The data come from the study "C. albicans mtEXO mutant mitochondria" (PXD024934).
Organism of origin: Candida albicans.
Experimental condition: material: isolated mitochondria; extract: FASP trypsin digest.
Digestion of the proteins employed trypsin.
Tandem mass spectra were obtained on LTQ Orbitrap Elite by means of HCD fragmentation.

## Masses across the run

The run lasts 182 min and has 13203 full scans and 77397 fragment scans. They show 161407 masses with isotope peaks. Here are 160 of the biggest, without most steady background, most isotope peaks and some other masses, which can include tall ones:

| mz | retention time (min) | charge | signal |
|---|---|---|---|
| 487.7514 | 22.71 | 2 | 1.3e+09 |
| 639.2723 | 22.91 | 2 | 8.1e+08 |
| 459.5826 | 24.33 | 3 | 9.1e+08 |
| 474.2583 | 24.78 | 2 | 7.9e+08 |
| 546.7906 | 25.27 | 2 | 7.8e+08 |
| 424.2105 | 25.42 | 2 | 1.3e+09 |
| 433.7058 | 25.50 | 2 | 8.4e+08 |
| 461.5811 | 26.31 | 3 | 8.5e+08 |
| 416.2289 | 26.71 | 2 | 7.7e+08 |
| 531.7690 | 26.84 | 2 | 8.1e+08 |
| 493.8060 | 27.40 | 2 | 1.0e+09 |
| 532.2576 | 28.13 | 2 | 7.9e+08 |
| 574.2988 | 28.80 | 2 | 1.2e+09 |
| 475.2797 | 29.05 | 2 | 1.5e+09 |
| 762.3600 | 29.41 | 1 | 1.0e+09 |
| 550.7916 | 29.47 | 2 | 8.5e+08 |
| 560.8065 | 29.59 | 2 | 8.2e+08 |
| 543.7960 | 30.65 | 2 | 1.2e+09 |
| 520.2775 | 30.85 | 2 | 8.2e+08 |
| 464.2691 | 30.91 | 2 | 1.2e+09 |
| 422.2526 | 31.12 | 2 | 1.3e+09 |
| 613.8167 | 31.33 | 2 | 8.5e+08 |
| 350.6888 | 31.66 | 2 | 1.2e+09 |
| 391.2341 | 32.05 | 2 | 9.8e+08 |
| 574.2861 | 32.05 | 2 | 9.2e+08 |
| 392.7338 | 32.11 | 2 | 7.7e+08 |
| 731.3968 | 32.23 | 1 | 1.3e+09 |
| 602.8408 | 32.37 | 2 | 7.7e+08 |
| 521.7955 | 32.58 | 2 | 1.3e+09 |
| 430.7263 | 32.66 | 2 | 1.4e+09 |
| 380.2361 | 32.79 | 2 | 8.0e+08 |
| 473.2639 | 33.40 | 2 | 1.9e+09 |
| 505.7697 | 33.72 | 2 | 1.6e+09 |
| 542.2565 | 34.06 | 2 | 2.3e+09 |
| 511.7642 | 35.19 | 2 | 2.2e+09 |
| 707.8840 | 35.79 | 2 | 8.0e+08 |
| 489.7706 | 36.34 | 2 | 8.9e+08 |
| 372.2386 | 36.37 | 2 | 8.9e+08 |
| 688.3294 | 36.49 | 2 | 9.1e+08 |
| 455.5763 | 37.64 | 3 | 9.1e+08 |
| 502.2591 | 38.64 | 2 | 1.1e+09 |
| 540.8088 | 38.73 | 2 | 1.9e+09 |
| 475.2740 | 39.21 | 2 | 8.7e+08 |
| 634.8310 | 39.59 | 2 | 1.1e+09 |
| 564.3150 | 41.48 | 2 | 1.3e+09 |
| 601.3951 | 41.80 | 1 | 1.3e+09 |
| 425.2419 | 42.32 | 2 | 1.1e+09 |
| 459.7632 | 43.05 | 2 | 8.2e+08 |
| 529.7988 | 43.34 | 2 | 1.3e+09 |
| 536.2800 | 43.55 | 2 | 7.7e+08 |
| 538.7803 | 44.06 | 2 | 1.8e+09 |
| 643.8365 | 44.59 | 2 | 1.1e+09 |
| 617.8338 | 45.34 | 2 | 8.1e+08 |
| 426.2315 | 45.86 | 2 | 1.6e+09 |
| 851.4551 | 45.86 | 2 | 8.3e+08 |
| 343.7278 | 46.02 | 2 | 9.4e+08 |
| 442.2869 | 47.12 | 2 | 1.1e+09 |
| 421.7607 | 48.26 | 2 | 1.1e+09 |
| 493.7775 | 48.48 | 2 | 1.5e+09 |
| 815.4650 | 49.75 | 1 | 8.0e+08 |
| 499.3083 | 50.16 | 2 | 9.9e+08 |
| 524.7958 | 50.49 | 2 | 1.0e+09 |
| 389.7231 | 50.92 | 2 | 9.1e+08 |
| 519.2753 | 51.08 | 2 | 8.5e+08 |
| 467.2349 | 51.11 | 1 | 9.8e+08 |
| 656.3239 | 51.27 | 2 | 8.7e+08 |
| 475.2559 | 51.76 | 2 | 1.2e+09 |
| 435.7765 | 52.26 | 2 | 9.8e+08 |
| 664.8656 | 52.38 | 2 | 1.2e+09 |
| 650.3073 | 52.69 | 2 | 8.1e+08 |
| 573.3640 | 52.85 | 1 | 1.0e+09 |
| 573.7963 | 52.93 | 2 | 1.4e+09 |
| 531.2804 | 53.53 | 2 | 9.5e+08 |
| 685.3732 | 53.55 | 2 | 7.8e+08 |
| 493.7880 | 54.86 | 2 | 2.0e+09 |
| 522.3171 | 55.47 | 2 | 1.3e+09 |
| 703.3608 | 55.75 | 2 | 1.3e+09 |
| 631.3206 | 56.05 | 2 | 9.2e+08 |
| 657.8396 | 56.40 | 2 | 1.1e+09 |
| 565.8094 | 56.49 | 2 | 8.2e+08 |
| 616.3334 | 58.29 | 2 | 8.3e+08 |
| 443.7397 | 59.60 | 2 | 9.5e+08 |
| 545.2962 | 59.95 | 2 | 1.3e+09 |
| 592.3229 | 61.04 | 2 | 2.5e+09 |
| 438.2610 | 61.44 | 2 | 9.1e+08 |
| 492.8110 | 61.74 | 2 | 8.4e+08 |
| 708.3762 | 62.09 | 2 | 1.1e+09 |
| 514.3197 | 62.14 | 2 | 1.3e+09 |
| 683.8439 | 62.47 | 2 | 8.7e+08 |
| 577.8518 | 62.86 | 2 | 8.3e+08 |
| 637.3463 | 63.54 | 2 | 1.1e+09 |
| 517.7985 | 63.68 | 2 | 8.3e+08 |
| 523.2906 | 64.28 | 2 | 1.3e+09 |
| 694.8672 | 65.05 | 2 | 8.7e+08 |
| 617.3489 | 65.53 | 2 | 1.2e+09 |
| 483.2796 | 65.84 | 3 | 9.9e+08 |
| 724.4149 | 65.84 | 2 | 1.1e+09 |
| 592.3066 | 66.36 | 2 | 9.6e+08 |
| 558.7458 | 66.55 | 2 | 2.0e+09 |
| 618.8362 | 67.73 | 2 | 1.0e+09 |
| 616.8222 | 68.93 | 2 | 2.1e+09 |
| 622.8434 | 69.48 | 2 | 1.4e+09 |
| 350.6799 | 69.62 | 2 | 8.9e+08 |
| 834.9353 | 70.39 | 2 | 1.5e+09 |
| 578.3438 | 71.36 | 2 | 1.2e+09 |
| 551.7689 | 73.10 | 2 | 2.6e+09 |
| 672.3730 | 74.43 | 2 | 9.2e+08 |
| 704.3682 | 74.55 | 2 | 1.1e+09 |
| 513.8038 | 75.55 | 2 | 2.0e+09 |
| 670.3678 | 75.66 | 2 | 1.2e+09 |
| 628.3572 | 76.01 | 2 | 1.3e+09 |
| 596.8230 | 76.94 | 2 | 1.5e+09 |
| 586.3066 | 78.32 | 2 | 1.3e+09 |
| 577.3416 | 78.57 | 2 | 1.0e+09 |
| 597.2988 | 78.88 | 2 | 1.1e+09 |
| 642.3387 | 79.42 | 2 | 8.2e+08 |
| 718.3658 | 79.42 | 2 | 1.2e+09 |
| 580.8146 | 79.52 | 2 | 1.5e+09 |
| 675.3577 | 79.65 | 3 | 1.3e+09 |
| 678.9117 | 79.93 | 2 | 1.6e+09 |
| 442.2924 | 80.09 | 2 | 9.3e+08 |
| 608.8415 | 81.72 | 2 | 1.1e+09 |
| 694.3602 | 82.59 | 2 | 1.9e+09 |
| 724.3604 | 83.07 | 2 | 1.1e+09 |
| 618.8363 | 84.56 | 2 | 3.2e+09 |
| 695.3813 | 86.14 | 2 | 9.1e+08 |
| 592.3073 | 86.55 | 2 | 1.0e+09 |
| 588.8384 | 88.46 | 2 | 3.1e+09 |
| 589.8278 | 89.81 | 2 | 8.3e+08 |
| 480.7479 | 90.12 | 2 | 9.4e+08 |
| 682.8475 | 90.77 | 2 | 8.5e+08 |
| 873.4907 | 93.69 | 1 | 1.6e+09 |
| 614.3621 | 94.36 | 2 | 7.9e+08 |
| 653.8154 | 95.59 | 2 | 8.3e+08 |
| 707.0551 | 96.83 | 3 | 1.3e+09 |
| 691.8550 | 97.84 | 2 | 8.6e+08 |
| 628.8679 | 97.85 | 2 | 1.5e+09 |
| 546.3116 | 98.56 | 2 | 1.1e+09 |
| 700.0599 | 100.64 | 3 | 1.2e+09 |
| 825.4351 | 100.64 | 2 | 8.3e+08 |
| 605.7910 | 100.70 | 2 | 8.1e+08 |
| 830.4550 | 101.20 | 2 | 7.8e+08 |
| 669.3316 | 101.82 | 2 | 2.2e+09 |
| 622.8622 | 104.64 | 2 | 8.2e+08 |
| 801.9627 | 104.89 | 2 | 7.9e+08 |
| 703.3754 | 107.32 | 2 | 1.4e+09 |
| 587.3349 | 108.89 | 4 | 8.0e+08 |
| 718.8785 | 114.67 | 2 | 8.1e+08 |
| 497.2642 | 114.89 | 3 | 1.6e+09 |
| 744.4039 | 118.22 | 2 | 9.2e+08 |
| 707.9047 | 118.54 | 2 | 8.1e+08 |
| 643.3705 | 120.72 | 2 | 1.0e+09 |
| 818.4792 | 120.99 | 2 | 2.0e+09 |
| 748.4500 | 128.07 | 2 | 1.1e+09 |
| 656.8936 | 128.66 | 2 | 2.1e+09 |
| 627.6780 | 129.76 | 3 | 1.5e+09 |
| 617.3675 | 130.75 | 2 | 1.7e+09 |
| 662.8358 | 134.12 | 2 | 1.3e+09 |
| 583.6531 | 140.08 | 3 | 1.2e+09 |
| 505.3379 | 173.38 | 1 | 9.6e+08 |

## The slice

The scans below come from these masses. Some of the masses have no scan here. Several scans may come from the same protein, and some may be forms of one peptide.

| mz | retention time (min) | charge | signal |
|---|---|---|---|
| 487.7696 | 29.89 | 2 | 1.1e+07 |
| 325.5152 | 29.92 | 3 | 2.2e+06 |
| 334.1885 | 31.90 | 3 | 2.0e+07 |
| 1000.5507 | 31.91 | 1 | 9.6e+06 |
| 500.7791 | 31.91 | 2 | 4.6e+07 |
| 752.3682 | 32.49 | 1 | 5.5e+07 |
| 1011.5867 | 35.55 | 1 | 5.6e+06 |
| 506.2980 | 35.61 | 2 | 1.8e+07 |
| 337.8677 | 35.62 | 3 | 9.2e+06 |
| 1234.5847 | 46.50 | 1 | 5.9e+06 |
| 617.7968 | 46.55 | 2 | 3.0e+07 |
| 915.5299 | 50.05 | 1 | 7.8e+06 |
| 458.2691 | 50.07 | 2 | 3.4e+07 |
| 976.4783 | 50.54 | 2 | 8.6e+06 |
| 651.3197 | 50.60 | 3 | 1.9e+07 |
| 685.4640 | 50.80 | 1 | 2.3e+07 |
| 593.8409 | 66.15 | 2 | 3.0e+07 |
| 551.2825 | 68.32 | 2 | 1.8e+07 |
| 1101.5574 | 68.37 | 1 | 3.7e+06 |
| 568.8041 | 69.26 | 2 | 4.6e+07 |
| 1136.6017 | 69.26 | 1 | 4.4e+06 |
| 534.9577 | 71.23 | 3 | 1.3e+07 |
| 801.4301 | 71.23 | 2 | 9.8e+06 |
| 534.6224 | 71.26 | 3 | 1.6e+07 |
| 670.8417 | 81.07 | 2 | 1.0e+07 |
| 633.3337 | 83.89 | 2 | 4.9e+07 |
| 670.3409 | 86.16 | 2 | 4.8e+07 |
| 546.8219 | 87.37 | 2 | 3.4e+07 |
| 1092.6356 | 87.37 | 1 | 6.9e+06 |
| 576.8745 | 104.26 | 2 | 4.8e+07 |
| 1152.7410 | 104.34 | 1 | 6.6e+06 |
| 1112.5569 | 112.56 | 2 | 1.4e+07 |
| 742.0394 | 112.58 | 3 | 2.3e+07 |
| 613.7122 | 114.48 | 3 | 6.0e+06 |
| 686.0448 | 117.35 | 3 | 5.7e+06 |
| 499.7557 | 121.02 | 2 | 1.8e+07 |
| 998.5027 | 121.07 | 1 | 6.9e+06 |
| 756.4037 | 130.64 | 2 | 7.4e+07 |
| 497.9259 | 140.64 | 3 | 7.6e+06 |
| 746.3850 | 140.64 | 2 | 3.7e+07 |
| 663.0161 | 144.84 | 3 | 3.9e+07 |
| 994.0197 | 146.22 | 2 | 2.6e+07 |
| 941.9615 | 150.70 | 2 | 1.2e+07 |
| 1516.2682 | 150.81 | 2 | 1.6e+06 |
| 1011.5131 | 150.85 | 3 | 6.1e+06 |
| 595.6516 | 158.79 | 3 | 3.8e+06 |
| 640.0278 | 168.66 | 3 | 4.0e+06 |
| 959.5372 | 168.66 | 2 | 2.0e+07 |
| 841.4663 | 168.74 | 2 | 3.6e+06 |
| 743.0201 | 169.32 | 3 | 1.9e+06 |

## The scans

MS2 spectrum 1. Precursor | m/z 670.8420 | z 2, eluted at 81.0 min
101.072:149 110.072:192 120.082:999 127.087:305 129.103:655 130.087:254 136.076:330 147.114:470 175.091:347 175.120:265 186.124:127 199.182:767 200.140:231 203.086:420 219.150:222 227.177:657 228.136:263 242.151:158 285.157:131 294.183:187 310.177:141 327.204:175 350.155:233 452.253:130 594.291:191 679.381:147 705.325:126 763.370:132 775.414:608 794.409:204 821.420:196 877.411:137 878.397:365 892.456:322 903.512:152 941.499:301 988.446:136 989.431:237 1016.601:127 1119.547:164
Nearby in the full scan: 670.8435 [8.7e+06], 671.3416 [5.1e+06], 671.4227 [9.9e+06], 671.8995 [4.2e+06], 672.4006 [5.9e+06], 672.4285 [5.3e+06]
Explained peaks:
imm Q: 101.072
imm F: 120.082
y1-H2O: 129.103
y1-NH3: 130.087
y1: 147.114
a2: 175.091
b2: 203.086
int(VQG): 285.157
y2: 294.183
b3: 350.155
y5: 594.291
y6-NH3: 705.325
y7: 821.420
y8: 892.456
Top hit: AMFVAVQGENFK (almost certain)

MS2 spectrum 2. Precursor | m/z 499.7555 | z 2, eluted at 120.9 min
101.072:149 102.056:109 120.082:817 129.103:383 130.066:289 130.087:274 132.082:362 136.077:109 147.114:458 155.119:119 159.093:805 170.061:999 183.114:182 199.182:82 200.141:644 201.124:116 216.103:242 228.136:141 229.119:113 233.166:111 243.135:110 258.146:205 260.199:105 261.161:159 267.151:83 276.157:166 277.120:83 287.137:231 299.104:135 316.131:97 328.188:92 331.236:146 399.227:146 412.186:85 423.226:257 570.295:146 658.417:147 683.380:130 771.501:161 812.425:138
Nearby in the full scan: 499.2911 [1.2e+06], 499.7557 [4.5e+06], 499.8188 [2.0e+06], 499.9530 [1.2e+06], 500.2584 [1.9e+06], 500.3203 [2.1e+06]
Explained peaks:
imm E: 102.056
imm F: 120.082
y1-H2O: 129.103
y1-NH3: 130.087
y1: 147.114
imm W: 159.093
y2-H2O: 258.146
y2: 276.157
b2: 316.131
y3: 423.226
y4: 570.295
y5: 683.380
y6: 812.425
Top hit: WELFFEK (almost certain)

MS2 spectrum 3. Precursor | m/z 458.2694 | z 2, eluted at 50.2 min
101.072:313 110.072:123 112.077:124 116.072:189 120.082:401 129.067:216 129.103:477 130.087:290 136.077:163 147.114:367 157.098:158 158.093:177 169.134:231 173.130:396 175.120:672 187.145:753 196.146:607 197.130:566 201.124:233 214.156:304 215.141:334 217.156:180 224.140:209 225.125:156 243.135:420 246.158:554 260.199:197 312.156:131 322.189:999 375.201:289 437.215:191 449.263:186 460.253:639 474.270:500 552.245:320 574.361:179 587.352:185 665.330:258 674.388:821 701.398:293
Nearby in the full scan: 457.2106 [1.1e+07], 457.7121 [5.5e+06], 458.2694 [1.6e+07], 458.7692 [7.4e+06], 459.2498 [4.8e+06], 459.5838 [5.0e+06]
Explained peaks:
a1: 101.072
y1-NH3: 158.093
y1: 175.120
a2: 214.156
b2-H2O: 224.140
b2-NH3: 225.125
y2: 246.158
b3-NH3: 312.156
y3: 375.201
precursor-H2O^2: 449.263
y4: 474.270
y5: 587.352
y6: 674.388
Top hit: QLSLVEAR (almost certain)

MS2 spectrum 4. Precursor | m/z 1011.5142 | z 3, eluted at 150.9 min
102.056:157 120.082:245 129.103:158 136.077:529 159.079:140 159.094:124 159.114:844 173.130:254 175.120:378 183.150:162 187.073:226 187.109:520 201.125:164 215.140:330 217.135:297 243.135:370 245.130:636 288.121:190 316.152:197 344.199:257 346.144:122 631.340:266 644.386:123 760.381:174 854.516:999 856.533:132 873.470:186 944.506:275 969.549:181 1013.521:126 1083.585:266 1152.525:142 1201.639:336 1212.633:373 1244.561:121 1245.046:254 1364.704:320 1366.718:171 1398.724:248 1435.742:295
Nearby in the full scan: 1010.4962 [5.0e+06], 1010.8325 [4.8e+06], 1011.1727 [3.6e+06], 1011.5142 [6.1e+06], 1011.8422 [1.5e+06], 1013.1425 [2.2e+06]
Explained peaks:
a1: 102.056
imm Y: 136.077
y1: 175.120
a2: 215.140
b2: 243.135
int(SAE): 288.121
int(SVE): 316.152
y7: 854.516
y8: 969.549
y9: 1083.585
y10: 1212.633
y12: 1398.724
Top hit: ELVSAEQIANSVNNYSVENDPINEIIR at M+2 (highly likely)

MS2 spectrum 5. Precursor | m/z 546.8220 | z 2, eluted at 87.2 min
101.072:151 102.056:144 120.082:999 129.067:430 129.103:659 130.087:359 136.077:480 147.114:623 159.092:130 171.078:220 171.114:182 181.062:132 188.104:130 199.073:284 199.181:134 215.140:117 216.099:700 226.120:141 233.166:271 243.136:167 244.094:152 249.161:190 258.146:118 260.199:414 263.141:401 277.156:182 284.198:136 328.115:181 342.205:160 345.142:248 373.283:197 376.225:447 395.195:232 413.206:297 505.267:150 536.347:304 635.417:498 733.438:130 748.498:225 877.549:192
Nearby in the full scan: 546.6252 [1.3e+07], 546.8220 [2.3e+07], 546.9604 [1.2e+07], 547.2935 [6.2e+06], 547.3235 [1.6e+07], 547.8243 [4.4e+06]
Explained peaks:
imm E: 102.056
y1-H2O: 129.103
y1-NH3: 130.087
imm Y: 136.077
y1: 147.114
a2: 188.104
b2-NH3: 199.073
int(EI-CO): 215.140
b2: 216.099
int(EI): 243.136
int(NE): 244.094
int(YL-CO): 249.161
y2: 260.199
int(VY): 263.141
int(YL): 277.156
b3-NH3: 328.115
int(EIV): 342.205
b3: 345.142
y3: 373.283
int(IVY): 376.225
int(EIVY): 505.267
y4: 536.347
y5: 635.417
y6: 748.498
y7: 877.549
Top hit: TNEIVYLIK (almost certain)

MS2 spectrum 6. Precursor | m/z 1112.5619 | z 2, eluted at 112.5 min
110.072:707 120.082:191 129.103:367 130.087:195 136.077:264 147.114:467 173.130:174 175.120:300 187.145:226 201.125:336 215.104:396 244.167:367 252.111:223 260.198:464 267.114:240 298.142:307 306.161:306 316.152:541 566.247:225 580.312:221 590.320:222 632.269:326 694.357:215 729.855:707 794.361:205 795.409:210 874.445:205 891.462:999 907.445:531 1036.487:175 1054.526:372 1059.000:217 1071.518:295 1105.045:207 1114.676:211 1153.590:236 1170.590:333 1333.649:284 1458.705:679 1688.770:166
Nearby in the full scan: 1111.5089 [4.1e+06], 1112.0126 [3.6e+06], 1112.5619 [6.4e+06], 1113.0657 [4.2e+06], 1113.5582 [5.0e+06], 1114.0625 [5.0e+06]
Explained peaks:
imm H: 110.072
imm F: 120.082
y1-H2O: 129.103
y1-NH3: 130.087
imm Y: 136.077
y1: 147.114
a2: 173.130
b2: 201.125
int(HN): 252.111
y2: 260.198
b5: 580.312
y5: 590.320
int(PGFTND): 632.269
b6: 694.357
b7: 795.409
y8: 891.462
y9: 1054.526
b9: 1071.518
y10: 1153.590
b10: 1170.590
b11: 1333.649
Top hit: SLIEHNTFEVYPGFTNDLK (highly likely)

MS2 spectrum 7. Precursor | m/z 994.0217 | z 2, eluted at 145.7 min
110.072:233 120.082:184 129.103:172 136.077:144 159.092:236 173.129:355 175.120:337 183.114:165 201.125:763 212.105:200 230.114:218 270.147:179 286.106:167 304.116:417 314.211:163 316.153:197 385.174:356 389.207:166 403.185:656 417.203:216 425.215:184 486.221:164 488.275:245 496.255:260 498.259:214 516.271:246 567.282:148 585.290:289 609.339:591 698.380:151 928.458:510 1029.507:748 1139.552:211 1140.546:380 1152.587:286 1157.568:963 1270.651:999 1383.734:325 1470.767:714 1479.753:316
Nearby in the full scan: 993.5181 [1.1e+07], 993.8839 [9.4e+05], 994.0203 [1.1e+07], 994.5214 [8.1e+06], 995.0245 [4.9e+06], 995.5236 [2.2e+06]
Explained peaks:
imm F: 120.082
imm Y: 136.077
a2: 173.129
y1: 175.120
b2-H2O: 183.114
b2: 201.125
int(QT-H2O): 212.105
int(QT): 230.114
b3-H2O: 270.147
int(TSD-H2O): 286.106
int(TSD): 304.116
int(ISL): 314.211
int(SDI): 316.153
b4-H2O: 385.174
b4: 403.185
int(TSDI): 417.203
y3: 425.215
a5: 488.275
y4: 496.255
b5-H2O: 498.259
b5: 516.271
b6-H2O: 585.290
y5: 609.339
b7-H2O: 698.380
y8: 928.458
y9: 1029.507
y10-H2O: 1139.552
y10-NH3: 1140.546
y10: 1157.568
y11: 1270.651
y12: 1383.734
y13: 1470.767
Top hit: VTSDISLIQTGFDIASYR at M+1 (highly likely)

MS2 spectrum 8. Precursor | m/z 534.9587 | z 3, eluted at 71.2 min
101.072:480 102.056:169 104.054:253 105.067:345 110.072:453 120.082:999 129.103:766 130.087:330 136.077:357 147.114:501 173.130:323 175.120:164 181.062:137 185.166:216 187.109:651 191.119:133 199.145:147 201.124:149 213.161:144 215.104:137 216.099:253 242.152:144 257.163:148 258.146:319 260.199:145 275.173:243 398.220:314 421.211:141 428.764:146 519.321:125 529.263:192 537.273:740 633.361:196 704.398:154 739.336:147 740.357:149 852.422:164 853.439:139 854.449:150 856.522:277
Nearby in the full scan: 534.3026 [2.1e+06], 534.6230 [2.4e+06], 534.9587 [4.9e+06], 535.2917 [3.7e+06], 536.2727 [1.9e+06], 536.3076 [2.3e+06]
Explained peaks:
imm Q: 101.072
imm M: 104.054
imm H: 110.072
imm F: 120.082
y1-H2O: 129.103
y1-NH3: 130.087
y1: 147.114
y2: 260.199
b3: 398.220
y5: 519.321
b4: 529.263
y6: 633.361
y7: 704.398
Top hit: LFHMLQQANSATLK at M+1 (almost certain)

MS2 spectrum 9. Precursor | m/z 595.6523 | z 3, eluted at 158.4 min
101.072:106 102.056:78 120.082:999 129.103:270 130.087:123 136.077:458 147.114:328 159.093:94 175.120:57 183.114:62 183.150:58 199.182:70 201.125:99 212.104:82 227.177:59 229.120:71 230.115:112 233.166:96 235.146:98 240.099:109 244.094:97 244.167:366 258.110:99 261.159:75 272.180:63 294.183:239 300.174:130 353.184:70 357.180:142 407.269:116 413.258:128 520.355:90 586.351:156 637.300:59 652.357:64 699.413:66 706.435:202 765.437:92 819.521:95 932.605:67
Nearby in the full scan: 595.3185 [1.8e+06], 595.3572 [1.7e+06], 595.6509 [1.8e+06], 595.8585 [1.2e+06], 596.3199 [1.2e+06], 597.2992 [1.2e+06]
Explained peaks:
imm Q: 101.072
imm E: 102.056
imm F: 120.082
y1-H2O: 129.103
y1-NH3: 130.087
imm Y: 136.077
y1: 147.114
int(LD-CO): 201.125
int(LD): 229.120
int(FL-CO): 233.166
a2: 235.146
int(DQ): 244.094
y2: 244.167
int(FL): 261.159
int(LDQ): 357.180
y6: 699.413
Top hit: VYGTEFAGFLDQIVPK at M+1 (about even)

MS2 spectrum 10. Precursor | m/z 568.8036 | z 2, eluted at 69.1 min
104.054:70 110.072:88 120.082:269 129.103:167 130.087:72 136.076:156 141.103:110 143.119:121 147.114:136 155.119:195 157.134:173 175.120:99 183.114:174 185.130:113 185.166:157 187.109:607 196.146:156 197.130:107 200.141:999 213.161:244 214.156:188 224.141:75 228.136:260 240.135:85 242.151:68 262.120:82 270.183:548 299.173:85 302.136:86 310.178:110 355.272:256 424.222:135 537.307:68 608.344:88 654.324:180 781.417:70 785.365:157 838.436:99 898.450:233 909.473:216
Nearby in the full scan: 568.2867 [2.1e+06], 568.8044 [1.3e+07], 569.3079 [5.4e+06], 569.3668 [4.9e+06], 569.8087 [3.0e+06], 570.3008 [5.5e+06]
Explained peaks:
y1-H2O: 129.103
y1-NH3: 130.087
imm Y: 136.076
y1: 147.114
a2: 200.141
b2: 228.136
b3: 299.173
int(ATE): 302.136
y2: 310.178
y3: 424.222
y4: 537.307
y5: 608.344
y7: 838.436
y8: 909.473
Top hit: NIATEALNYK (almost certain)

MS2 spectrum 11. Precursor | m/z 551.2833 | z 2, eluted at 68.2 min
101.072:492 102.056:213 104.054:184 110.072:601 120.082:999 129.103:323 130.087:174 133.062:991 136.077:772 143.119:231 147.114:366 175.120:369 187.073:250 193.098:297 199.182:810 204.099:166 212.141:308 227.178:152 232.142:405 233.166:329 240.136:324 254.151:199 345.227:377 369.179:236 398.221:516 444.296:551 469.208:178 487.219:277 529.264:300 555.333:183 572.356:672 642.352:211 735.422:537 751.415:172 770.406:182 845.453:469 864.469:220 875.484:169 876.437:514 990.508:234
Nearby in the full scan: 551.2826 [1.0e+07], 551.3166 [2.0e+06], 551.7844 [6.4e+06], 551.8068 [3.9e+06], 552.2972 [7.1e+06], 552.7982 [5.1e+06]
Explained peaks:
imm Q: 101.072
imm M: 104.054
imm H: 110.072
imm F: 120.082
y1: 133.062
y2-NH3: 187.073
y2: 204.099
a2: 233.166
b3: 398.221
b4: 529.264
b5: 642.352
b6: 770.406
Top hit: LFHMLQQAN (almost certain)

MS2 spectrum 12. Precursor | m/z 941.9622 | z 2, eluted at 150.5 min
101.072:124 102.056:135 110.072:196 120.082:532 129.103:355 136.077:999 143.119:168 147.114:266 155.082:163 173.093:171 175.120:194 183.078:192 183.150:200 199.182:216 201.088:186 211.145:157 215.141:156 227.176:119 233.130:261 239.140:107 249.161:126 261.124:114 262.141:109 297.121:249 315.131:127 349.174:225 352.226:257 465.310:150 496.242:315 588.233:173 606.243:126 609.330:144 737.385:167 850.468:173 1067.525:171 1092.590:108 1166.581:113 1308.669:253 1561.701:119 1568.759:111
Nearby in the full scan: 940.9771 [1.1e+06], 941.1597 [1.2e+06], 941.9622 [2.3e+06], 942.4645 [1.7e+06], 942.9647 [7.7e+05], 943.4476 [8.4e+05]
Explained peaks:
imm Q: 101.072
a1: 102.056
imm F: 120.082
y1-H2O: 129.103
imm Y: 136.077
y1: 147.114
a2: 173.093
b2-H2O: 183.078
int(LL-CO): 199.182
b2: 201.088
int(LL): 227.176
int(PY-CO): 233.130
int(PY): 261.124
y2: 262.141
b3-H2O: 297.121
b3: 315.131
y3: 349.174
y4: 496.242
int(PYSEE): 606.243
y5: 609.330
y6: 737.385
y7: 850.468
y9: 1092.590
y11: 1308.669
Top hit: EANPYSEELLQIFSDK (almost certain)

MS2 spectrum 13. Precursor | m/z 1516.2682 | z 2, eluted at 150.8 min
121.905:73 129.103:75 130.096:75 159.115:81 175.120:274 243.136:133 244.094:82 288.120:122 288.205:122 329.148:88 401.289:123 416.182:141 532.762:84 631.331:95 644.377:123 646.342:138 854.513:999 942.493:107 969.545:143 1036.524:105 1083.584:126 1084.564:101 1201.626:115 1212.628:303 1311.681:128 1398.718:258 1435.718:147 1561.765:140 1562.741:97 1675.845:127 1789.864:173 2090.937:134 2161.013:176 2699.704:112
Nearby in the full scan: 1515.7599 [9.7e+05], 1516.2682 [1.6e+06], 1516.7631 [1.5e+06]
Explained peaks:
y1: 175.120
b2: 243.136
int(EN): 244.094
int(SAE): 288.120
y2: 288.205
int(AEQ): 329.148
y3: 401.289
int(SAEQ): 416.182
y5: 644.377
y7: 854.513
y8: 969.545
y18-H2O^2: 1036.524
y9: 1083.584
y10: 1212.628
y11: 1311.681
y12: 1398.718
y13: 1561.765
y14: 1675.845
y15: 1789.864
y19: 2161.013
Top hit: ELVSAEQIANSVNNYSVENDPINEIIR at M+1 (highly likely)

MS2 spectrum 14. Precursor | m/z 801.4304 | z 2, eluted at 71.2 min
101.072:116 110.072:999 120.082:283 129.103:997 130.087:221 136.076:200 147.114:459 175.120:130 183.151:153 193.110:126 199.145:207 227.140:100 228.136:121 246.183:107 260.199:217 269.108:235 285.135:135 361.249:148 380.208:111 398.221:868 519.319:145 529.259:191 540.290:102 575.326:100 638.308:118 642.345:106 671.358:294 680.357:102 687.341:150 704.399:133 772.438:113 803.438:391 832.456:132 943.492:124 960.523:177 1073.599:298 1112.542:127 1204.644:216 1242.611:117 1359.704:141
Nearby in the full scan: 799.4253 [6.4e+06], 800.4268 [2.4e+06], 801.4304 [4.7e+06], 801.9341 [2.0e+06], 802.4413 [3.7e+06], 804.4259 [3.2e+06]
Compared with scan 11, the neutral mass is about 500.29 Da heavier. Shared peaks include scan 11's b3, b4 and b5. Shifted by that mass: that scan's y2 to 704.399 (y7 here).
Explained peaks:
imm Q: 101.072
imm H: 110.072
imm F: 120.082
y1-H2O: 129.103
y1-NH3: 130.087
y1: 147.114
y2: 260.199
int(HM): 269.108
int(FH): 285.135
y3: 361.249
b3-H2O: 380.208
b3: 398.221
y5: 519.319
b4: 529.259
b5: 642.345
y12^2: 671.358
y7: 704.399
y8: 832.456
y9-NH3: 943.492
y9: 960.523
y10: 1073.599
y11: 1204.644
Top hit: LFHMLQQANSATLK (almost certain)

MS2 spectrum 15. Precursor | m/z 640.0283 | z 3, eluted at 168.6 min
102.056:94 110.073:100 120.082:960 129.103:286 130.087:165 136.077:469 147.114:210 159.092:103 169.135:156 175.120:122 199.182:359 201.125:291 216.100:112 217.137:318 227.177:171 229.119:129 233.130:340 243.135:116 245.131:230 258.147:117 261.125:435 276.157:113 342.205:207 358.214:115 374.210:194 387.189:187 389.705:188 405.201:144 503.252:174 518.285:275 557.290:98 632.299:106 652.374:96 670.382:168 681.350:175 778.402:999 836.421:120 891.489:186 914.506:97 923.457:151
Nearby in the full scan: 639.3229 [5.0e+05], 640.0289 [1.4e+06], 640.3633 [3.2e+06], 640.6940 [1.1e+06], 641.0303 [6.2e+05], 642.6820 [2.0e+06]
Explained peaks:
imm E: 102.056
imm F: 120.082
y1-H2O: 129.103
y1-NH3: 130.087
imm Y: 136.077
y1: 147.114
a2: 199.182
int(LD-CO): 201.125
int(NT): 216.100
int(PF-CO): 217.137
b2: 227.177
int(LD): 229.119
int(PY-CO): 233.130
int(LE): 243.135
int(PF): 245.131
y2-H2O: 258.147
int(PY): 261.125
y2: 276.157
b3: 342.205
int(PFI): 358.214
int(LPY): 374.210
y3-H2O: 387.189
y6^2: 389.705
y3: 405.201
int(PYLE): 503.252
y4: 518.285
int(PYLEE): 632.299
b6-H2O: 652.374
b6: 670.382
y5: 681.350
y6: 778.402
y7: 891.489
b8: 914.506
Top hit: LLDINTPFILPYLEEK (almost certain)

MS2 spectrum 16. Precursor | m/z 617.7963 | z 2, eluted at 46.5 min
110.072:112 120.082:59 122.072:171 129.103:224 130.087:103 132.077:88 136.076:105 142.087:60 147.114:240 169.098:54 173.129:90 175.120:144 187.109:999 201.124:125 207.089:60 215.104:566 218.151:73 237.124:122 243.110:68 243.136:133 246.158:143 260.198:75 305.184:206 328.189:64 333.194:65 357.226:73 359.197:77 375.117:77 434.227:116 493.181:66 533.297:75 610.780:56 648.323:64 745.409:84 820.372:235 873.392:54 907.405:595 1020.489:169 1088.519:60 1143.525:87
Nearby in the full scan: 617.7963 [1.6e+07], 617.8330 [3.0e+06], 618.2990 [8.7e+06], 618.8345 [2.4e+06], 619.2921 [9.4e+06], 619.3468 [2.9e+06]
Explained peaks:
y1-H2O: 129.103
y1-NH3: 130.087
y1: 147.114
a2: 187.109
y2-NH3: 201.124
b2: 215.104
y2: 218.151
y3: 305.184
b3: 328.189
int(SGDD): 375.117
y4: 434.227
y5: 533.297
y6: 648.323
y8: 820.372
y9: 907.405
y10: 1020.489
Top hit: DVISGDDVESAK (almost certain)

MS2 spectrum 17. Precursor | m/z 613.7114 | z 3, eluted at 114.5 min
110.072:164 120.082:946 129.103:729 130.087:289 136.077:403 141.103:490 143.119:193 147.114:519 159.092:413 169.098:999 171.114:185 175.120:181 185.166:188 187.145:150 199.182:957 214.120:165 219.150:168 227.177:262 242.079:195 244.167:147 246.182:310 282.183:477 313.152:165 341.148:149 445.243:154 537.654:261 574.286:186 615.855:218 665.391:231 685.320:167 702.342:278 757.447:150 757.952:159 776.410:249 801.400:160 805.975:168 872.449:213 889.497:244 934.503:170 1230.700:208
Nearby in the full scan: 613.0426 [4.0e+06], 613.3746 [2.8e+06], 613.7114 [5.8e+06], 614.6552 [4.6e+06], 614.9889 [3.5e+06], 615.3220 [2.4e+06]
Explained peaks:
y1-H2O: 129.103
y1-NH3: 130.087
y1: 147.114
a2: 199.182
b2: 227.177
y2: 246.182
int(IPA): 282.183
y15^3: 537.654
y11^2: 615.855
y12^2: 665.391
y14^2: 757.447
y14^2 M+1: 757.952
y15^2: 805.975
y11: 1230.700
Top hit: IIPAIVN[Deamidated]GLKDTELIVK at M+2 (about even)

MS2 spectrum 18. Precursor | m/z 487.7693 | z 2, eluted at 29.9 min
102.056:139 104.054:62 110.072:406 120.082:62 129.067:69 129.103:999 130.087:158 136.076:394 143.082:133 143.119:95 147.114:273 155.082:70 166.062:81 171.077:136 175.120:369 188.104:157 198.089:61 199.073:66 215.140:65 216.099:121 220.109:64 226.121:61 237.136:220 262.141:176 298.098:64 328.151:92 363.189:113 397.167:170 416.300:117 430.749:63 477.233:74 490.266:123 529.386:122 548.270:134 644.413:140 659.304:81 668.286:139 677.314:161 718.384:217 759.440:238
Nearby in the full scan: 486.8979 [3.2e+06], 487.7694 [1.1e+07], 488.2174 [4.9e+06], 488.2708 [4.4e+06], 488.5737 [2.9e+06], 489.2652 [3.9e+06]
Explained peaks:
y1: 175.120
a2: 188.104
b2-H2O: 198.089
b2-NH3: 199.073
b2: 216.099
y3: 416.300
y7^2: 430.749
y4: 529.386
y5: 644.413
y6: 759.440
Top hit: NTDDILKR (almost certain)
Probable co-eluting peptide: VHC[Carbamidomethyl]VDGIEANTDK, charge 3, m/z 486.56; its peaks: y1 147.114, b2 237.136, y2 262.141, y3 363.189, b3 397.167, y4 477.233, y5 548.270, b6 668.286, y6 677.314

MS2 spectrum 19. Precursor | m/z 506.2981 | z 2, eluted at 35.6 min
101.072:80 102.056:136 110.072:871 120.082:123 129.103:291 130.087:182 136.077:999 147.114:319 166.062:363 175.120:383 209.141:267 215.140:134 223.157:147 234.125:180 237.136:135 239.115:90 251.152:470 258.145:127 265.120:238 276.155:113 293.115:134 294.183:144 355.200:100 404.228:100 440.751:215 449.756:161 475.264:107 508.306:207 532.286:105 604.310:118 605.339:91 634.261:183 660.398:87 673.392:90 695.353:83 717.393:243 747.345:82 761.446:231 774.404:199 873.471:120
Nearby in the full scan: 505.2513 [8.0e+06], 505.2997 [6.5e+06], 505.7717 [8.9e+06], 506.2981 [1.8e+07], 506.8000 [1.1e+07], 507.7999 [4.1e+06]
Explained peaks:
imm E: 102.056
imm H: 110.072
y1-H2O: 129.103
y1-NH3: 130.087
y1: 147.114
a2: 223.157
y4-NH3^2: 237.136
b2: 251.152
y2-H2O: 258.145
y2: 276.155
y8-H2O^2: 440.751
y8^2: 449.756
b6-H2O: 605.339
y6: 660.398
y7: 761.446
Top hit: IHTGITIEK (almost certain)

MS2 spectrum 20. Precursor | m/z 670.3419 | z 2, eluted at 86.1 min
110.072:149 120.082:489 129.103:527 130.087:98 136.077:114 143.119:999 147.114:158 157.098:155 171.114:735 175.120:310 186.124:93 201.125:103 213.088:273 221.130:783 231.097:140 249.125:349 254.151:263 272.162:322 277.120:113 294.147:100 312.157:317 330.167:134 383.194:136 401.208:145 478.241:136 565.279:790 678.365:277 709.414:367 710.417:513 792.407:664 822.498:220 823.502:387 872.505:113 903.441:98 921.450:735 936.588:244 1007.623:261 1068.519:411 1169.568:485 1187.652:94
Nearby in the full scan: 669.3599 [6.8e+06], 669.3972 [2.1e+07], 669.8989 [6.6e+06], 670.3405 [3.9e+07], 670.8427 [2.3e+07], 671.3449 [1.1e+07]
Explained peaks:
imm F: 120.082
a2: 143.119
b2: 171.114
y1: 175.120
int(VT): 201.125
int(TF-CO): 221.130
int(TF): 249.125
b3-H2O: 254.151
b3: 272.162
int(FE): 277.120
y4: 478.241
y5: 565.279
y6: 678.365
y7: 792.407
y8-H2O: 903.441
y8: 921.450
y9: 1068.519
y10: 1169.568
Top hit: AVTFENISTMAR (almost certain)

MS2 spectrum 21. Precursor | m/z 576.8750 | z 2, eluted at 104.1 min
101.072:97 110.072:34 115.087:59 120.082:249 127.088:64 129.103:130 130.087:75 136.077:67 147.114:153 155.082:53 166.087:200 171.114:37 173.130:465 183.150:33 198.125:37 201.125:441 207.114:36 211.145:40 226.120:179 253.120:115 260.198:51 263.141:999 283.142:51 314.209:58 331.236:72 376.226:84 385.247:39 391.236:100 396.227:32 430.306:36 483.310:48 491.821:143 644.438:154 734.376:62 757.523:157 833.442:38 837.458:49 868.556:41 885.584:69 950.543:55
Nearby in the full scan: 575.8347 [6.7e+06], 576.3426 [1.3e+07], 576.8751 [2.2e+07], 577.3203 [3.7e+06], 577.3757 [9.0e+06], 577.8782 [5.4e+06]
Explained peaks:
imm Q: 101.072
y1-H2O: 129.103
y1-NH3: 130.087
y1: 147.114
b2: 171.114
y2: 260.198
int(GPQ): 283.142
y3-NH3: 314.209
y3: 331.236
int(TLVA): 385.247
b4: 396.227
y4: 430.306
y9-NH3^2: 483.310
y9^2: 491.821
y6: 644.438
y7: 757.523
y8-NH3: 868.556
y8: 885.584
Top hit: LGPQITLVALK (almost certain)

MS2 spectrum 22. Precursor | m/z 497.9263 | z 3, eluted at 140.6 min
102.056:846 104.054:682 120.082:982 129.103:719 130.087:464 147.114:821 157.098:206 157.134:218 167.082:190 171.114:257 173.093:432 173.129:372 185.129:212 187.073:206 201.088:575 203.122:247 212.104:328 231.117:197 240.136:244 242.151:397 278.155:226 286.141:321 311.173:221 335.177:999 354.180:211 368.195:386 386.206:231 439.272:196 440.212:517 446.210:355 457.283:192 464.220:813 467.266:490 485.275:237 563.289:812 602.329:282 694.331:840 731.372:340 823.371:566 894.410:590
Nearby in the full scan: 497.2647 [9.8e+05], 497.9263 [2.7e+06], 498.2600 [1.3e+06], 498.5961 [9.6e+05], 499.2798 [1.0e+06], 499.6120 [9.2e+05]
Explained peaks:
imm E: 102.056
imm M: 104.054
a2: 129.103
y1-NH3: 130.087
y1: 147.114
b2: 157.098
int(AI-CO): 157.134
int(IG): 171.114
int(AE-CO): 173.093
int(AI): 185.129
int(EG): 187.073
int(AE): 201.088
int(MV-CO): 203.122
int(MV): 231.117
int(IGA): 242.151
y2: 278.155
int(VEG): 286.141
y3: 335.177
y4-H2O: 446.210
a6: 457.283
y4: 464.220
b6-H2O: 467.266
b6: 485.275
y5: 563.289
y6: 694.331
y7: 823.371
y8: 894.410
Top hit: VGSIGAIAEMVEGMK (almost certain)

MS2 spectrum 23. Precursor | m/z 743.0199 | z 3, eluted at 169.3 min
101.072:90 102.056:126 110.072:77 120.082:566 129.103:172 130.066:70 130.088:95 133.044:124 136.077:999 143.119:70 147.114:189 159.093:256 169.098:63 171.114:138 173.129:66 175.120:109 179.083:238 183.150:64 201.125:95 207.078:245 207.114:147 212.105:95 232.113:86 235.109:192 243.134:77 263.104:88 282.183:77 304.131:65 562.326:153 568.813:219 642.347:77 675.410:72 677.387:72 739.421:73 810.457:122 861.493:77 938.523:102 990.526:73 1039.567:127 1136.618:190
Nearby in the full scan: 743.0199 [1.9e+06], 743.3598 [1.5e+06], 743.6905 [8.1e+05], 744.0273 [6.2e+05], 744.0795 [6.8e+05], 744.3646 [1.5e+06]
Explained peaks:
imm E: 102.056
imm H: 110.072
imm F: 120.082
y1-H2O: 129.103
y1-NH3: 130.088
imm C(cam): 133.044
imm Y: 136.077
y1: 147.114
a2: 207.114
b2: 235.109
Top hit: YAC[Carbamidomethyl]VALDGLIEFMSHNAMGK (about even)

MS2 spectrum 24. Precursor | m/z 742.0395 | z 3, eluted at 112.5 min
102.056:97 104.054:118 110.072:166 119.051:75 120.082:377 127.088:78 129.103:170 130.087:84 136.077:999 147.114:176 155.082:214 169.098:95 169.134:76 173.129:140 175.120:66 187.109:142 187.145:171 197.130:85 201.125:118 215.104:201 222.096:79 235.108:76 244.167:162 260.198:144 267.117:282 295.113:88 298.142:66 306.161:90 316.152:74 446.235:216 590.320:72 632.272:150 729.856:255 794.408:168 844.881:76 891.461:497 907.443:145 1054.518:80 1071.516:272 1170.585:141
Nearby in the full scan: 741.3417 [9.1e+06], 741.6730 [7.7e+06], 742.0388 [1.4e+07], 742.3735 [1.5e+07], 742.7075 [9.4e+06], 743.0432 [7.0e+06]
The same neutral mass as scan 6, in a different charge state and at about the same time. Recurring here: scan 6's b2, b9, b10, y1, y2, y5, y8 and y9.
Explained peaks:
imm E: 102.056
imm H: 110.072
imm F: 120.082
int(PG-CO): 127.088
y1-H2O: 129.103
y1-NH3: 130.087
imm Y: 136.077
y1: 147.114
int(PG): 155.082
a2: 173.129
b2: 201.125
y2: 260.198
y8^2: 446.235
y5: 590.320
int(PGFTND): 632.272
y7: 794.408
y8: 891.461
y9: 1054.518
b9: 1071.516
b10: 1170.585
Top hit: SLIEHNTFEVYPGFTNDLK (highly likely)

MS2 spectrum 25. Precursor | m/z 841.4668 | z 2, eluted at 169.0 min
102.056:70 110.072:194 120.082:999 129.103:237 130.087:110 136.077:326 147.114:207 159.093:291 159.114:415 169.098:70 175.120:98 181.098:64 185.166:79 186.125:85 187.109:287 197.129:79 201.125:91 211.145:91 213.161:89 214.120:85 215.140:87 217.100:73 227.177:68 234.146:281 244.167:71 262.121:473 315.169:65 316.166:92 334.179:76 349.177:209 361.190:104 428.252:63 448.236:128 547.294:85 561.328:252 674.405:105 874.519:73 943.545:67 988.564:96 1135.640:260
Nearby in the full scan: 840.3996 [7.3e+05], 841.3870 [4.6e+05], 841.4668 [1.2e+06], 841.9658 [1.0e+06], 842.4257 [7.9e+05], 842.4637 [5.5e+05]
Explained peaks:
imm F: 120.082
y1-H2O: 129.103
y1-NH3: 130.087
y1: 147.114
a2: 159.114
b2-H2O: 169.098
int(LV-CO): 185.166
int(NV-CO): 186.125
b2: 187.109
int(SL): 201.125
int(LV): 213.161
int(NV): 214.120
int(LI): 227.177
y2: 234.146
int(FN): 262.121
int(NSL): 315.169
b3-H2O: 316.166
b3: 334.179
y3: 349.177
int(VFN): 361.190
int(NSLI): 428.252
y4: 448.236
b5: 547.294
y5: 561.328
y6: 674.405
y8: 874.519
y9: 988.564
y10: 1135.640
Top hit: SVFNVFNSLILVDSK (almost certain)

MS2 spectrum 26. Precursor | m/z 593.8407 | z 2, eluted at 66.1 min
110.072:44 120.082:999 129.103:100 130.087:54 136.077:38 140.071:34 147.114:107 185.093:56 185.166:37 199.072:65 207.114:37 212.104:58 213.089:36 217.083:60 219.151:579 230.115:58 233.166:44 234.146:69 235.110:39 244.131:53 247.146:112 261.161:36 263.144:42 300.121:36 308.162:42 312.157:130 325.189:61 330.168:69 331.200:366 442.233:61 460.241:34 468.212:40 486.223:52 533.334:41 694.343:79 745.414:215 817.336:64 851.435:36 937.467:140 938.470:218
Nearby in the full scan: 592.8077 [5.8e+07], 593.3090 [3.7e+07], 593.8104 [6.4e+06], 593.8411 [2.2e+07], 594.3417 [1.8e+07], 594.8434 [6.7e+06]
Explained peaks:
y1-H2O: 129.103
y1-NH3: 130.087
y1: 147.114
b2-H2O: 212.104
b2-NH3: 213.089
b2: 230.115
b3-H2O: 325.189
y5: 533.334
y7: 745.414
Top hit: QTLVPDSSVIK (highly likely)
Probable co-eluting peptide: FVSGVSFEPSK, charge 2, m/z 592.31; its peaks: y2 234.146, b2 247.146, y3 331.200, y4 460.241, y6 694.343, y9 937.467

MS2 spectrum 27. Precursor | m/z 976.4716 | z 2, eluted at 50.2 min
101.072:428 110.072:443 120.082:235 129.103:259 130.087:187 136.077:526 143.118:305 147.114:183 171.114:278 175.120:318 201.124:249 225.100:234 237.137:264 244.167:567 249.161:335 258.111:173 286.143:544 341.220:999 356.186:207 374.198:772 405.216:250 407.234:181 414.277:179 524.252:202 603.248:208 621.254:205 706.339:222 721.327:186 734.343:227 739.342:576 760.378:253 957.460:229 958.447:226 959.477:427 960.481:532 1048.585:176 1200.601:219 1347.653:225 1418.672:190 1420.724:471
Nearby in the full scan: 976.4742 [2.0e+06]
Explained peaks:
imm Q: 101.072
imm F: 120.082
y1-H2O: 129.103
y1-NH3: 130.087
imm Y: 136.077
y1: 147.114
y2: 244.167
a2: 249.161
y3: 341.220
b3: 405.216
b6-H2O: 734.343
y11: 1200.601
y12: 1347.653
Top hit: YLQEAFDENSASQKPPK (highly likely)

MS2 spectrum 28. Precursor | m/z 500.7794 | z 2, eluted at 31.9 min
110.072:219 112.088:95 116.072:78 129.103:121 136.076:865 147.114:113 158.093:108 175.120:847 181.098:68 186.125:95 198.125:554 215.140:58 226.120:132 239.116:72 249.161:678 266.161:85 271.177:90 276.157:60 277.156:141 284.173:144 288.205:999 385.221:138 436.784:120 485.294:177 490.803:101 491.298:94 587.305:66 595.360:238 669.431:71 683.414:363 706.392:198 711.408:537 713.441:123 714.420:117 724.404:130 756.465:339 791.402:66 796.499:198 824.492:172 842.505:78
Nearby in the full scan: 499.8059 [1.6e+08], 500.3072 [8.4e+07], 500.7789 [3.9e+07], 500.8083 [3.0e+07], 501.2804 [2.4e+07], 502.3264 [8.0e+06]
Explained peaks:
imm H: 110.072
y1-H2O: 129.103
imm Y: 136.076
y1: 147.114
a2: 249.161
y2-H2O: 266.161
b2: 277.156
y2: 284.173
y3: 385.221
y5: 595.360
y6-H2O: 706.392
y6: 724.404
Top hit: YIEPLTHK (highly likely)

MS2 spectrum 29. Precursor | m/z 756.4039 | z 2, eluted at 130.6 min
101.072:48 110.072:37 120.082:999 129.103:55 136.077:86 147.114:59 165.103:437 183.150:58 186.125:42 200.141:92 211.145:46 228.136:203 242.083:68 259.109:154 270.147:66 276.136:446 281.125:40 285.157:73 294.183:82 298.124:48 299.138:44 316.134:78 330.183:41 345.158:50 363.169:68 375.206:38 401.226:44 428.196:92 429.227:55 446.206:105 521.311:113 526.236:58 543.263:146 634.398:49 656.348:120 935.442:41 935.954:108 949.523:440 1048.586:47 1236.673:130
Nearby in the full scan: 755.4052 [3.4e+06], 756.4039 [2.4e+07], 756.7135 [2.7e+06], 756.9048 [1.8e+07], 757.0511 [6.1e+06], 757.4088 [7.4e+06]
Explained peaks:
imm Q: 101.072
imm F: 120.082
y1-H2O: 129.103
y1: 147.114
int(IN-CO): 200.141
int(IN): 228.136
b2-NH3: 259.109
b2: 276.136
y2: 294.183
int(PSM-H2O): 298.124
int(PSM): 316.134
b3-H2O: 345.158
b3: 363.169
int(NIF): 375.206
b4-H2O: 446.206
y4: 521.311
int(PSMIN): 543.263
y5: 634.398
int(PSMINI): 656.348
y8: 949.523
y9: 1048.586
y11: 1236.673
Top hit: FQSTVPSMINIFK (almost certain)

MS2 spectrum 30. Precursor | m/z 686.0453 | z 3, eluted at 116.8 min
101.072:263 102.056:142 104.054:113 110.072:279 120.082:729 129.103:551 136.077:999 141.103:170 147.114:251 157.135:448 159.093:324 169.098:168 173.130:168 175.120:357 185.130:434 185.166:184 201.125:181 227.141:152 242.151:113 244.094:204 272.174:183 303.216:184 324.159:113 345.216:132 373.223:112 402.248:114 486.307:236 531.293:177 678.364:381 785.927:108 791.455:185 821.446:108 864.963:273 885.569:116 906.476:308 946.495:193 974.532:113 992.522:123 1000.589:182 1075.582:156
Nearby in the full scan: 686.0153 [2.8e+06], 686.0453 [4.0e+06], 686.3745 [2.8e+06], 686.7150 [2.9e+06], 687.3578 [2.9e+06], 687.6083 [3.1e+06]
Explained peaks:
imm Q: 101.072
imm E: 102.056
a2: 157.135
imm W: 159.093
y1: 175.120
b2: 185.130
y4: 486.307
y9: 1000.589
Top hit: LALDQWETVDASLKPTLR (highly likely)

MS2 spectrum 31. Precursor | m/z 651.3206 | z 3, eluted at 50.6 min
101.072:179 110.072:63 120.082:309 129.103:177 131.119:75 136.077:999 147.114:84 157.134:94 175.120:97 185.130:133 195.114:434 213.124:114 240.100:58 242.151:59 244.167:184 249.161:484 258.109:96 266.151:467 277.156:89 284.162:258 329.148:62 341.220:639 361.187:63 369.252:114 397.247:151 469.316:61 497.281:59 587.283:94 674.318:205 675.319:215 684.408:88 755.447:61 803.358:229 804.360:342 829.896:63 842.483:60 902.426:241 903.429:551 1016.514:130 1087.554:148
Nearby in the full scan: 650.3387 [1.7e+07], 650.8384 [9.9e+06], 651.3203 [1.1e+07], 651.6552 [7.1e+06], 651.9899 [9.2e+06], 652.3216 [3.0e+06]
Same neutral mass as scan 27, at another charge and at about the same time. Shared peaks include that scan's y1, y2 and y3.
Explained peaks:
imm Q: 101.072
imm F: 120.082
y1-H2O: 129.103
imm Y: 136.077
y1: 147.114
int(PP): 195.114
int(QE-H2O): 240.100
int(LQ): 242.151
y2: 244.167
a2: 249.161
int(QE): 258.109
b2: 277.156
int(QEA): 329.148
y3: 341.220
y4: 469.316
b5-H2O: 587.283
y6: 684.408
y7: 755.447
y15-NH3^2: 829.896
y8: 842.483
b16^2: 903.429
Top hit: YLQEAFDENSASQKPPK (almost certain)

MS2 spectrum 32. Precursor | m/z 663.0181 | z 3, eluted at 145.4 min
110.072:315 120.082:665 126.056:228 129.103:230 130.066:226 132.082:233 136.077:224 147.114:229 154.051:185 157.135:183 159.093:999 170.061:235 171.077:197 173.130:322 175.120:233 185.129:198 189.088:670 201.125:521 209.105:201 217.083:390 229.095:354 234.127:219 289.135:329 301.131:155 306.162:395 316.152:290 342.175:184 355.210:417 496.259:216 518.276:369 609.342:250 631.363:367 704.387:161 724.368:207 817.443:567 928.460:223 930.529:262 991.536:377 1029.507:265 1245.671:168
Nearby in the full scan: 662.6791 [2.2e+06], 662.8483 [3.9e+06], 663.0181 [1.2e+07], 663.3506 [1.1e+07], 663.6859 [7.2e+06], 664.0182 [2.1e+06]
Explained peaks:
imm H: 110.072
y1-H2O: 129.103
imm Y: 136.077
y1: 147.114
int(LA-CO): 157.135
imm W: 159.093
int(LA): 185.129
a2: 189.088
y2-NH3: 201.125
int(HA): 209.105
b2: 217.083
int(NN): 229.095
int(YH): 301.131
int(LSD): 316.152
y3: 355.210
y4: 518.276
y5: 631.363
b7-H2O: 724.368
y6: 817.443
y7: 930.529
y10: 1245.671
Top hit: SENNLALSDLLWLYHAK (almost certain)

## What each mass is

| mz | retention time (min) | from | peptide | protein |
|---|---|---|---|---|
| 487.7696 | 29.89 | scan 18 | NTDDILKR | Uncharacterized protein (A0A1D8PDK7) |
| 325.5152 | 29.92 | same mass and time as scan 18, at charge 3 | NTDDILKR | Uncharacterized protein (A0A1D8PDK7) |
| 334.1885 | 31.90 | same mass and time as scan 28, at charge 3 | YIEPLTHK | IPO4/5-like TPR repeats domain-containing protein (A0A1D8PDL7) |
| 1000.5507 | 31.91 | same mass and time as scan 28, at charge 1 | YIEPLTHK | IPO4/5-like TPR repeats domain-containing protein (A0A1D8PDL7) |
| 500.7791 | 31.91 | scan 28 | YIEPLTHK | IPO4/5-like TPR repeats domain-containing protein (A0A1D8PDL7) |
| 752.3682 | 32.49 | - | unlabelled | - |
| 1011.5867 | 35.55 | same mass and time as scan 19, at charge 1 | IHTGITIEK | IPO4/5-like TPR repeats domain-containing protein (A0A1D8PDL7) |
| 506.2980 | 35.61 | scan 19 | IHTGITIEK | IPO4/5-like TPR repeats domain-containing protein (A0A1D8PDL7) |
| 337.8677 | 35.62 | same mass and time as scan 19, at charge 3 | IHTGITIEK | IPO4/5-like TPR repeats domain-containing protein (A0A1D8PDL7) |
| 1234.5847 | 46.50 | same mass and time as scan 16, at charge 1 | DVISGDDVESAK | IPO4/5-like TPR repeats domain-containing protein (A0A1D8PDL7) |
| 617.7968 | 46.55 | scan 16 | DVISGDDVESAK | IPO4/5-like TPR repeats domain-containing protein (A0A1D8PDL7) |
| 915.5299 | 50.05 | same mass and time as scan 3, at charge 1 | QLSLVEAR | IPO4/5-like TPR repeats domain-containing protein (A0A1D8PDL7) |
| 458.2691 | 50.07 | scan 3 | QLSLVEAR | IPO4/5-like TPR repeats domain-containing protein (A0A1D8PDL7) |
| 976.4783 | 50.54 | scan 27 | YLQEAFDENSASQKPPK | Uncharacterized protein (A0A1D8PDK7) |
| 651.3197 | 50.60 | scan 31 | YLQEAFDENSASQKPPK | Uncharacterized protein (A0A1D8PDK7) |
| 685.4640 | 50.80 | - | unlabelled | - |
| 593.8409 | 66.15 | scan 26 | QTLVPDSSVIK | IPO4/5-like TPR repeats domain-containing protein (A0A1D8PDL7) |
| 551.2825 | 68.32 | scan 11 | LFHMLQQAN | IPO4/5-like TPR repeats domain-containing protein (A0A1D8PDL7) |
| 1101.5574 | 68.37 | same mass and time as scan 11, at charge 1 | LFHMLQQAN | IPO4/5-like TPR repeats domain-containing protein (A0A1D8PDL7) |
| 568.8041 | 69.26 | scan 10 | NIATEALNYK | Uncharacterized protein (A0A1D8PDK7) |
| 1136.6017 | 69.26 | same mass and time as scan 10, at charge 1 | NIATEALNYK | Uncharacterized protein (A0A1D8PDK7) |
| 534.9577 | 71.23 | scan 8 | LFHMLQQANSATLK at M+1 | IPO4/5-like TPR repeats domain-containing protein (A0A1D8PDL7) |
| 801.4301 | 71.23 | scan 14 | LFHMLQQANSATLK | IPO4/5-like TPR repeats domain-containing protein (A0A1D8PDL7) |
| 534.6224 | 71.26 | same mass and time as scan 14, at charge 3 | LFHMLQQANSATLK | IPO4/5-like TPR repeats domain-containing protein (A0A1D8PDL7) |
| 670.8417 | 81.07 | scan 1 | AMFVAVQGENFK | IPO4/5-like TPR repeats domain-containing protein (A0A1D8PDL7) |
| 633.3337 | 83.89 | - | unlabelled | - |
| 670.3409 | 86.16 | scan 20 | AVTFENISTMAR | IPO4/5-like TPR repeats domain-containing protein (A0A1D8PDL7) |
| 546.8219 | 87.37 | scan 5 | TNEIVYLIK | Uncharacterized protein (A0A1D8PDK7) |
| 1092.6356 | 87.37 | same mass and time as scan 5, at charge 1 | TNEIVYLIK | Uncharacterized protein (A0A1D8PDK7) |
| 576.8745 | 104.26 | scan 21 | LGPQITLVALK | IPO4/5-like TPR repeats domain-containing protein (A0A1D8PDL7) |
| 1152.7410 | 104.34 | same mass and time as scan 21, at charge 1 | LGPQITLVALK | IPO4/5-like TPR repeats domain-containing protein (A0A1D8PDL7) |
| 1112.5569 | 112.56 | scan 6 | SLIEHNTFEVYPGFTNDLK | Uncharacterized protein (A0A1D8PDK7) |
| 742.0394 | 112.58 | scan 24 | SLIEHNTFEVYPGFTNDLK | Uncharacterized protein (A0A1D8PDK7) |
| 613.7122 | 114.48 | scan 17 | IIPAIVN[Deamidated]GLKDTELIVK at M+2 (only a guess) | IPO4/5-like TPR repeats domain-containing protein (A0A1D8PDL7), if the peptide is right |
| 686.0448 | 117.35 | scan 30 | LALDQWETVDASLKPTLR | IPO4/5-like TPR repeats domain-containing protein (A0A1D8PDL7) |
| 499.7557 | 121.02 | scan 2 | WELFFEK | Uncharacterized protein (A0A1D8PDK7) |
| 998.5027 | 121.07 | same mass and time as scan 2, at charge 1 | WELFFEK | Uncharacterized protein (A0A1D8PDK7) |
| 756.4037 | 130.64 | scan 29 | FQSTVPSMINIFK | IPO4/5-like TPR repeats domain-containing protein (A0A1D8PDL7) |
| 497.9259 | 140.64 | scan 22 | VGSIGAIAEMVEGMK | IPO4/5-like TPR repeats domain-containing protein (A0A1D8PDL7) |
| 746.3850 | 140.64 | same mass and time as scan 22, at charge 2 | VGSIGAIAEMVEGMK | IPO4/5-like TPR repeats domain-containing protein (A0A1D8PDL7) |
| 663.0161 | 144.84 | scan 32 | SENNLALSDLLWLYHAK | Uncharacterized protein (A0A1D8PDK7) |
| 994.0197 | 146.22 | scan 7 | VTSDISLIQTGFDIASYR at M+1 | RIM1 |
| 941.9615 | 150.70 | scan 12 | EANPYSEELLQIFSDK | IPO4/5-like TPR repeats domain-containing protein (A0A1D8PDL7) |
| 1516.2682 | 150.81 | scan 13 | ELVSAEQIANSVNNYSVENDPINEIIR at M+1 | Uncharacterized protein (A0A1D8PDK7) |
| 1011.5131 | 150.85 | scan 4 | ELVSAEQIANSVNNYSVENDPINEIIR at M+2 | Uncharacterized protein (A0A1D8PDK7) |
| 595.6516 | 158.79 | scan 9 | VYGTEFAGFLDQIVPK at M+1 (uncertain) | IPO4/5-like TPR repeats domain-containing protein (A0A1D8PDL7), if the peptide is right |
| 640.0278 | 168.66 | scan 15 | LLDINTPFILPYLEEK | Uncharacterized protein (A0A1D8PDK7) |
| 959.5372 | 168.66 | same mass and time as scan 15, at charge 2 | LLDINTPFILPYLEEK | Uncharacterized protein (A0A1D8PDK7) |
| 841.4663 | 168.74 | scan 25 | SVFNVFNSLILVDSK | IPO4/5-like TPR repeats domain-containing protein (A0A1D8PDL7) |
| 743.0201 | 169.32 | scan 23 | YAC[Carbamidomethyl]VALDGLIEFMSHNAMGK (uncertain) | IPO4/5-like TPR repeats domain-containing protein (A0A1D8PDL7), if the peptide is right |

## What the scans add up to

- Scans 1, 3, 8, 11, 12, 14, 16, 19, 20, 21, 22, 25, 26, 28, 29 and 30: 15 peptides of IPO4/5-like TPR repeats domain-containing protein (CAALFM_C105630CA, A0A1D8PDL7). These scans cover residues 15-25, 59-66, 68-85, 210-249, 299-309, 480-501, 552-563, 657-665, 718-729 and 878-908 of its 1109 residues. Scans 9, 17 and 23 may belong here too.
- Scans 2, 4, 5, 6, 10, 13, 15, 18, 24, 27, 31 and 32: 9 peptides of Uncharacterized protein (CAALFM_C105660CA, A0A1D8PDK7). These scans cover residues 1095-1127, 1212-1221, 1253-1267, 1317-1333, 1356-1383 and 1394-1420 of its 1426 residues.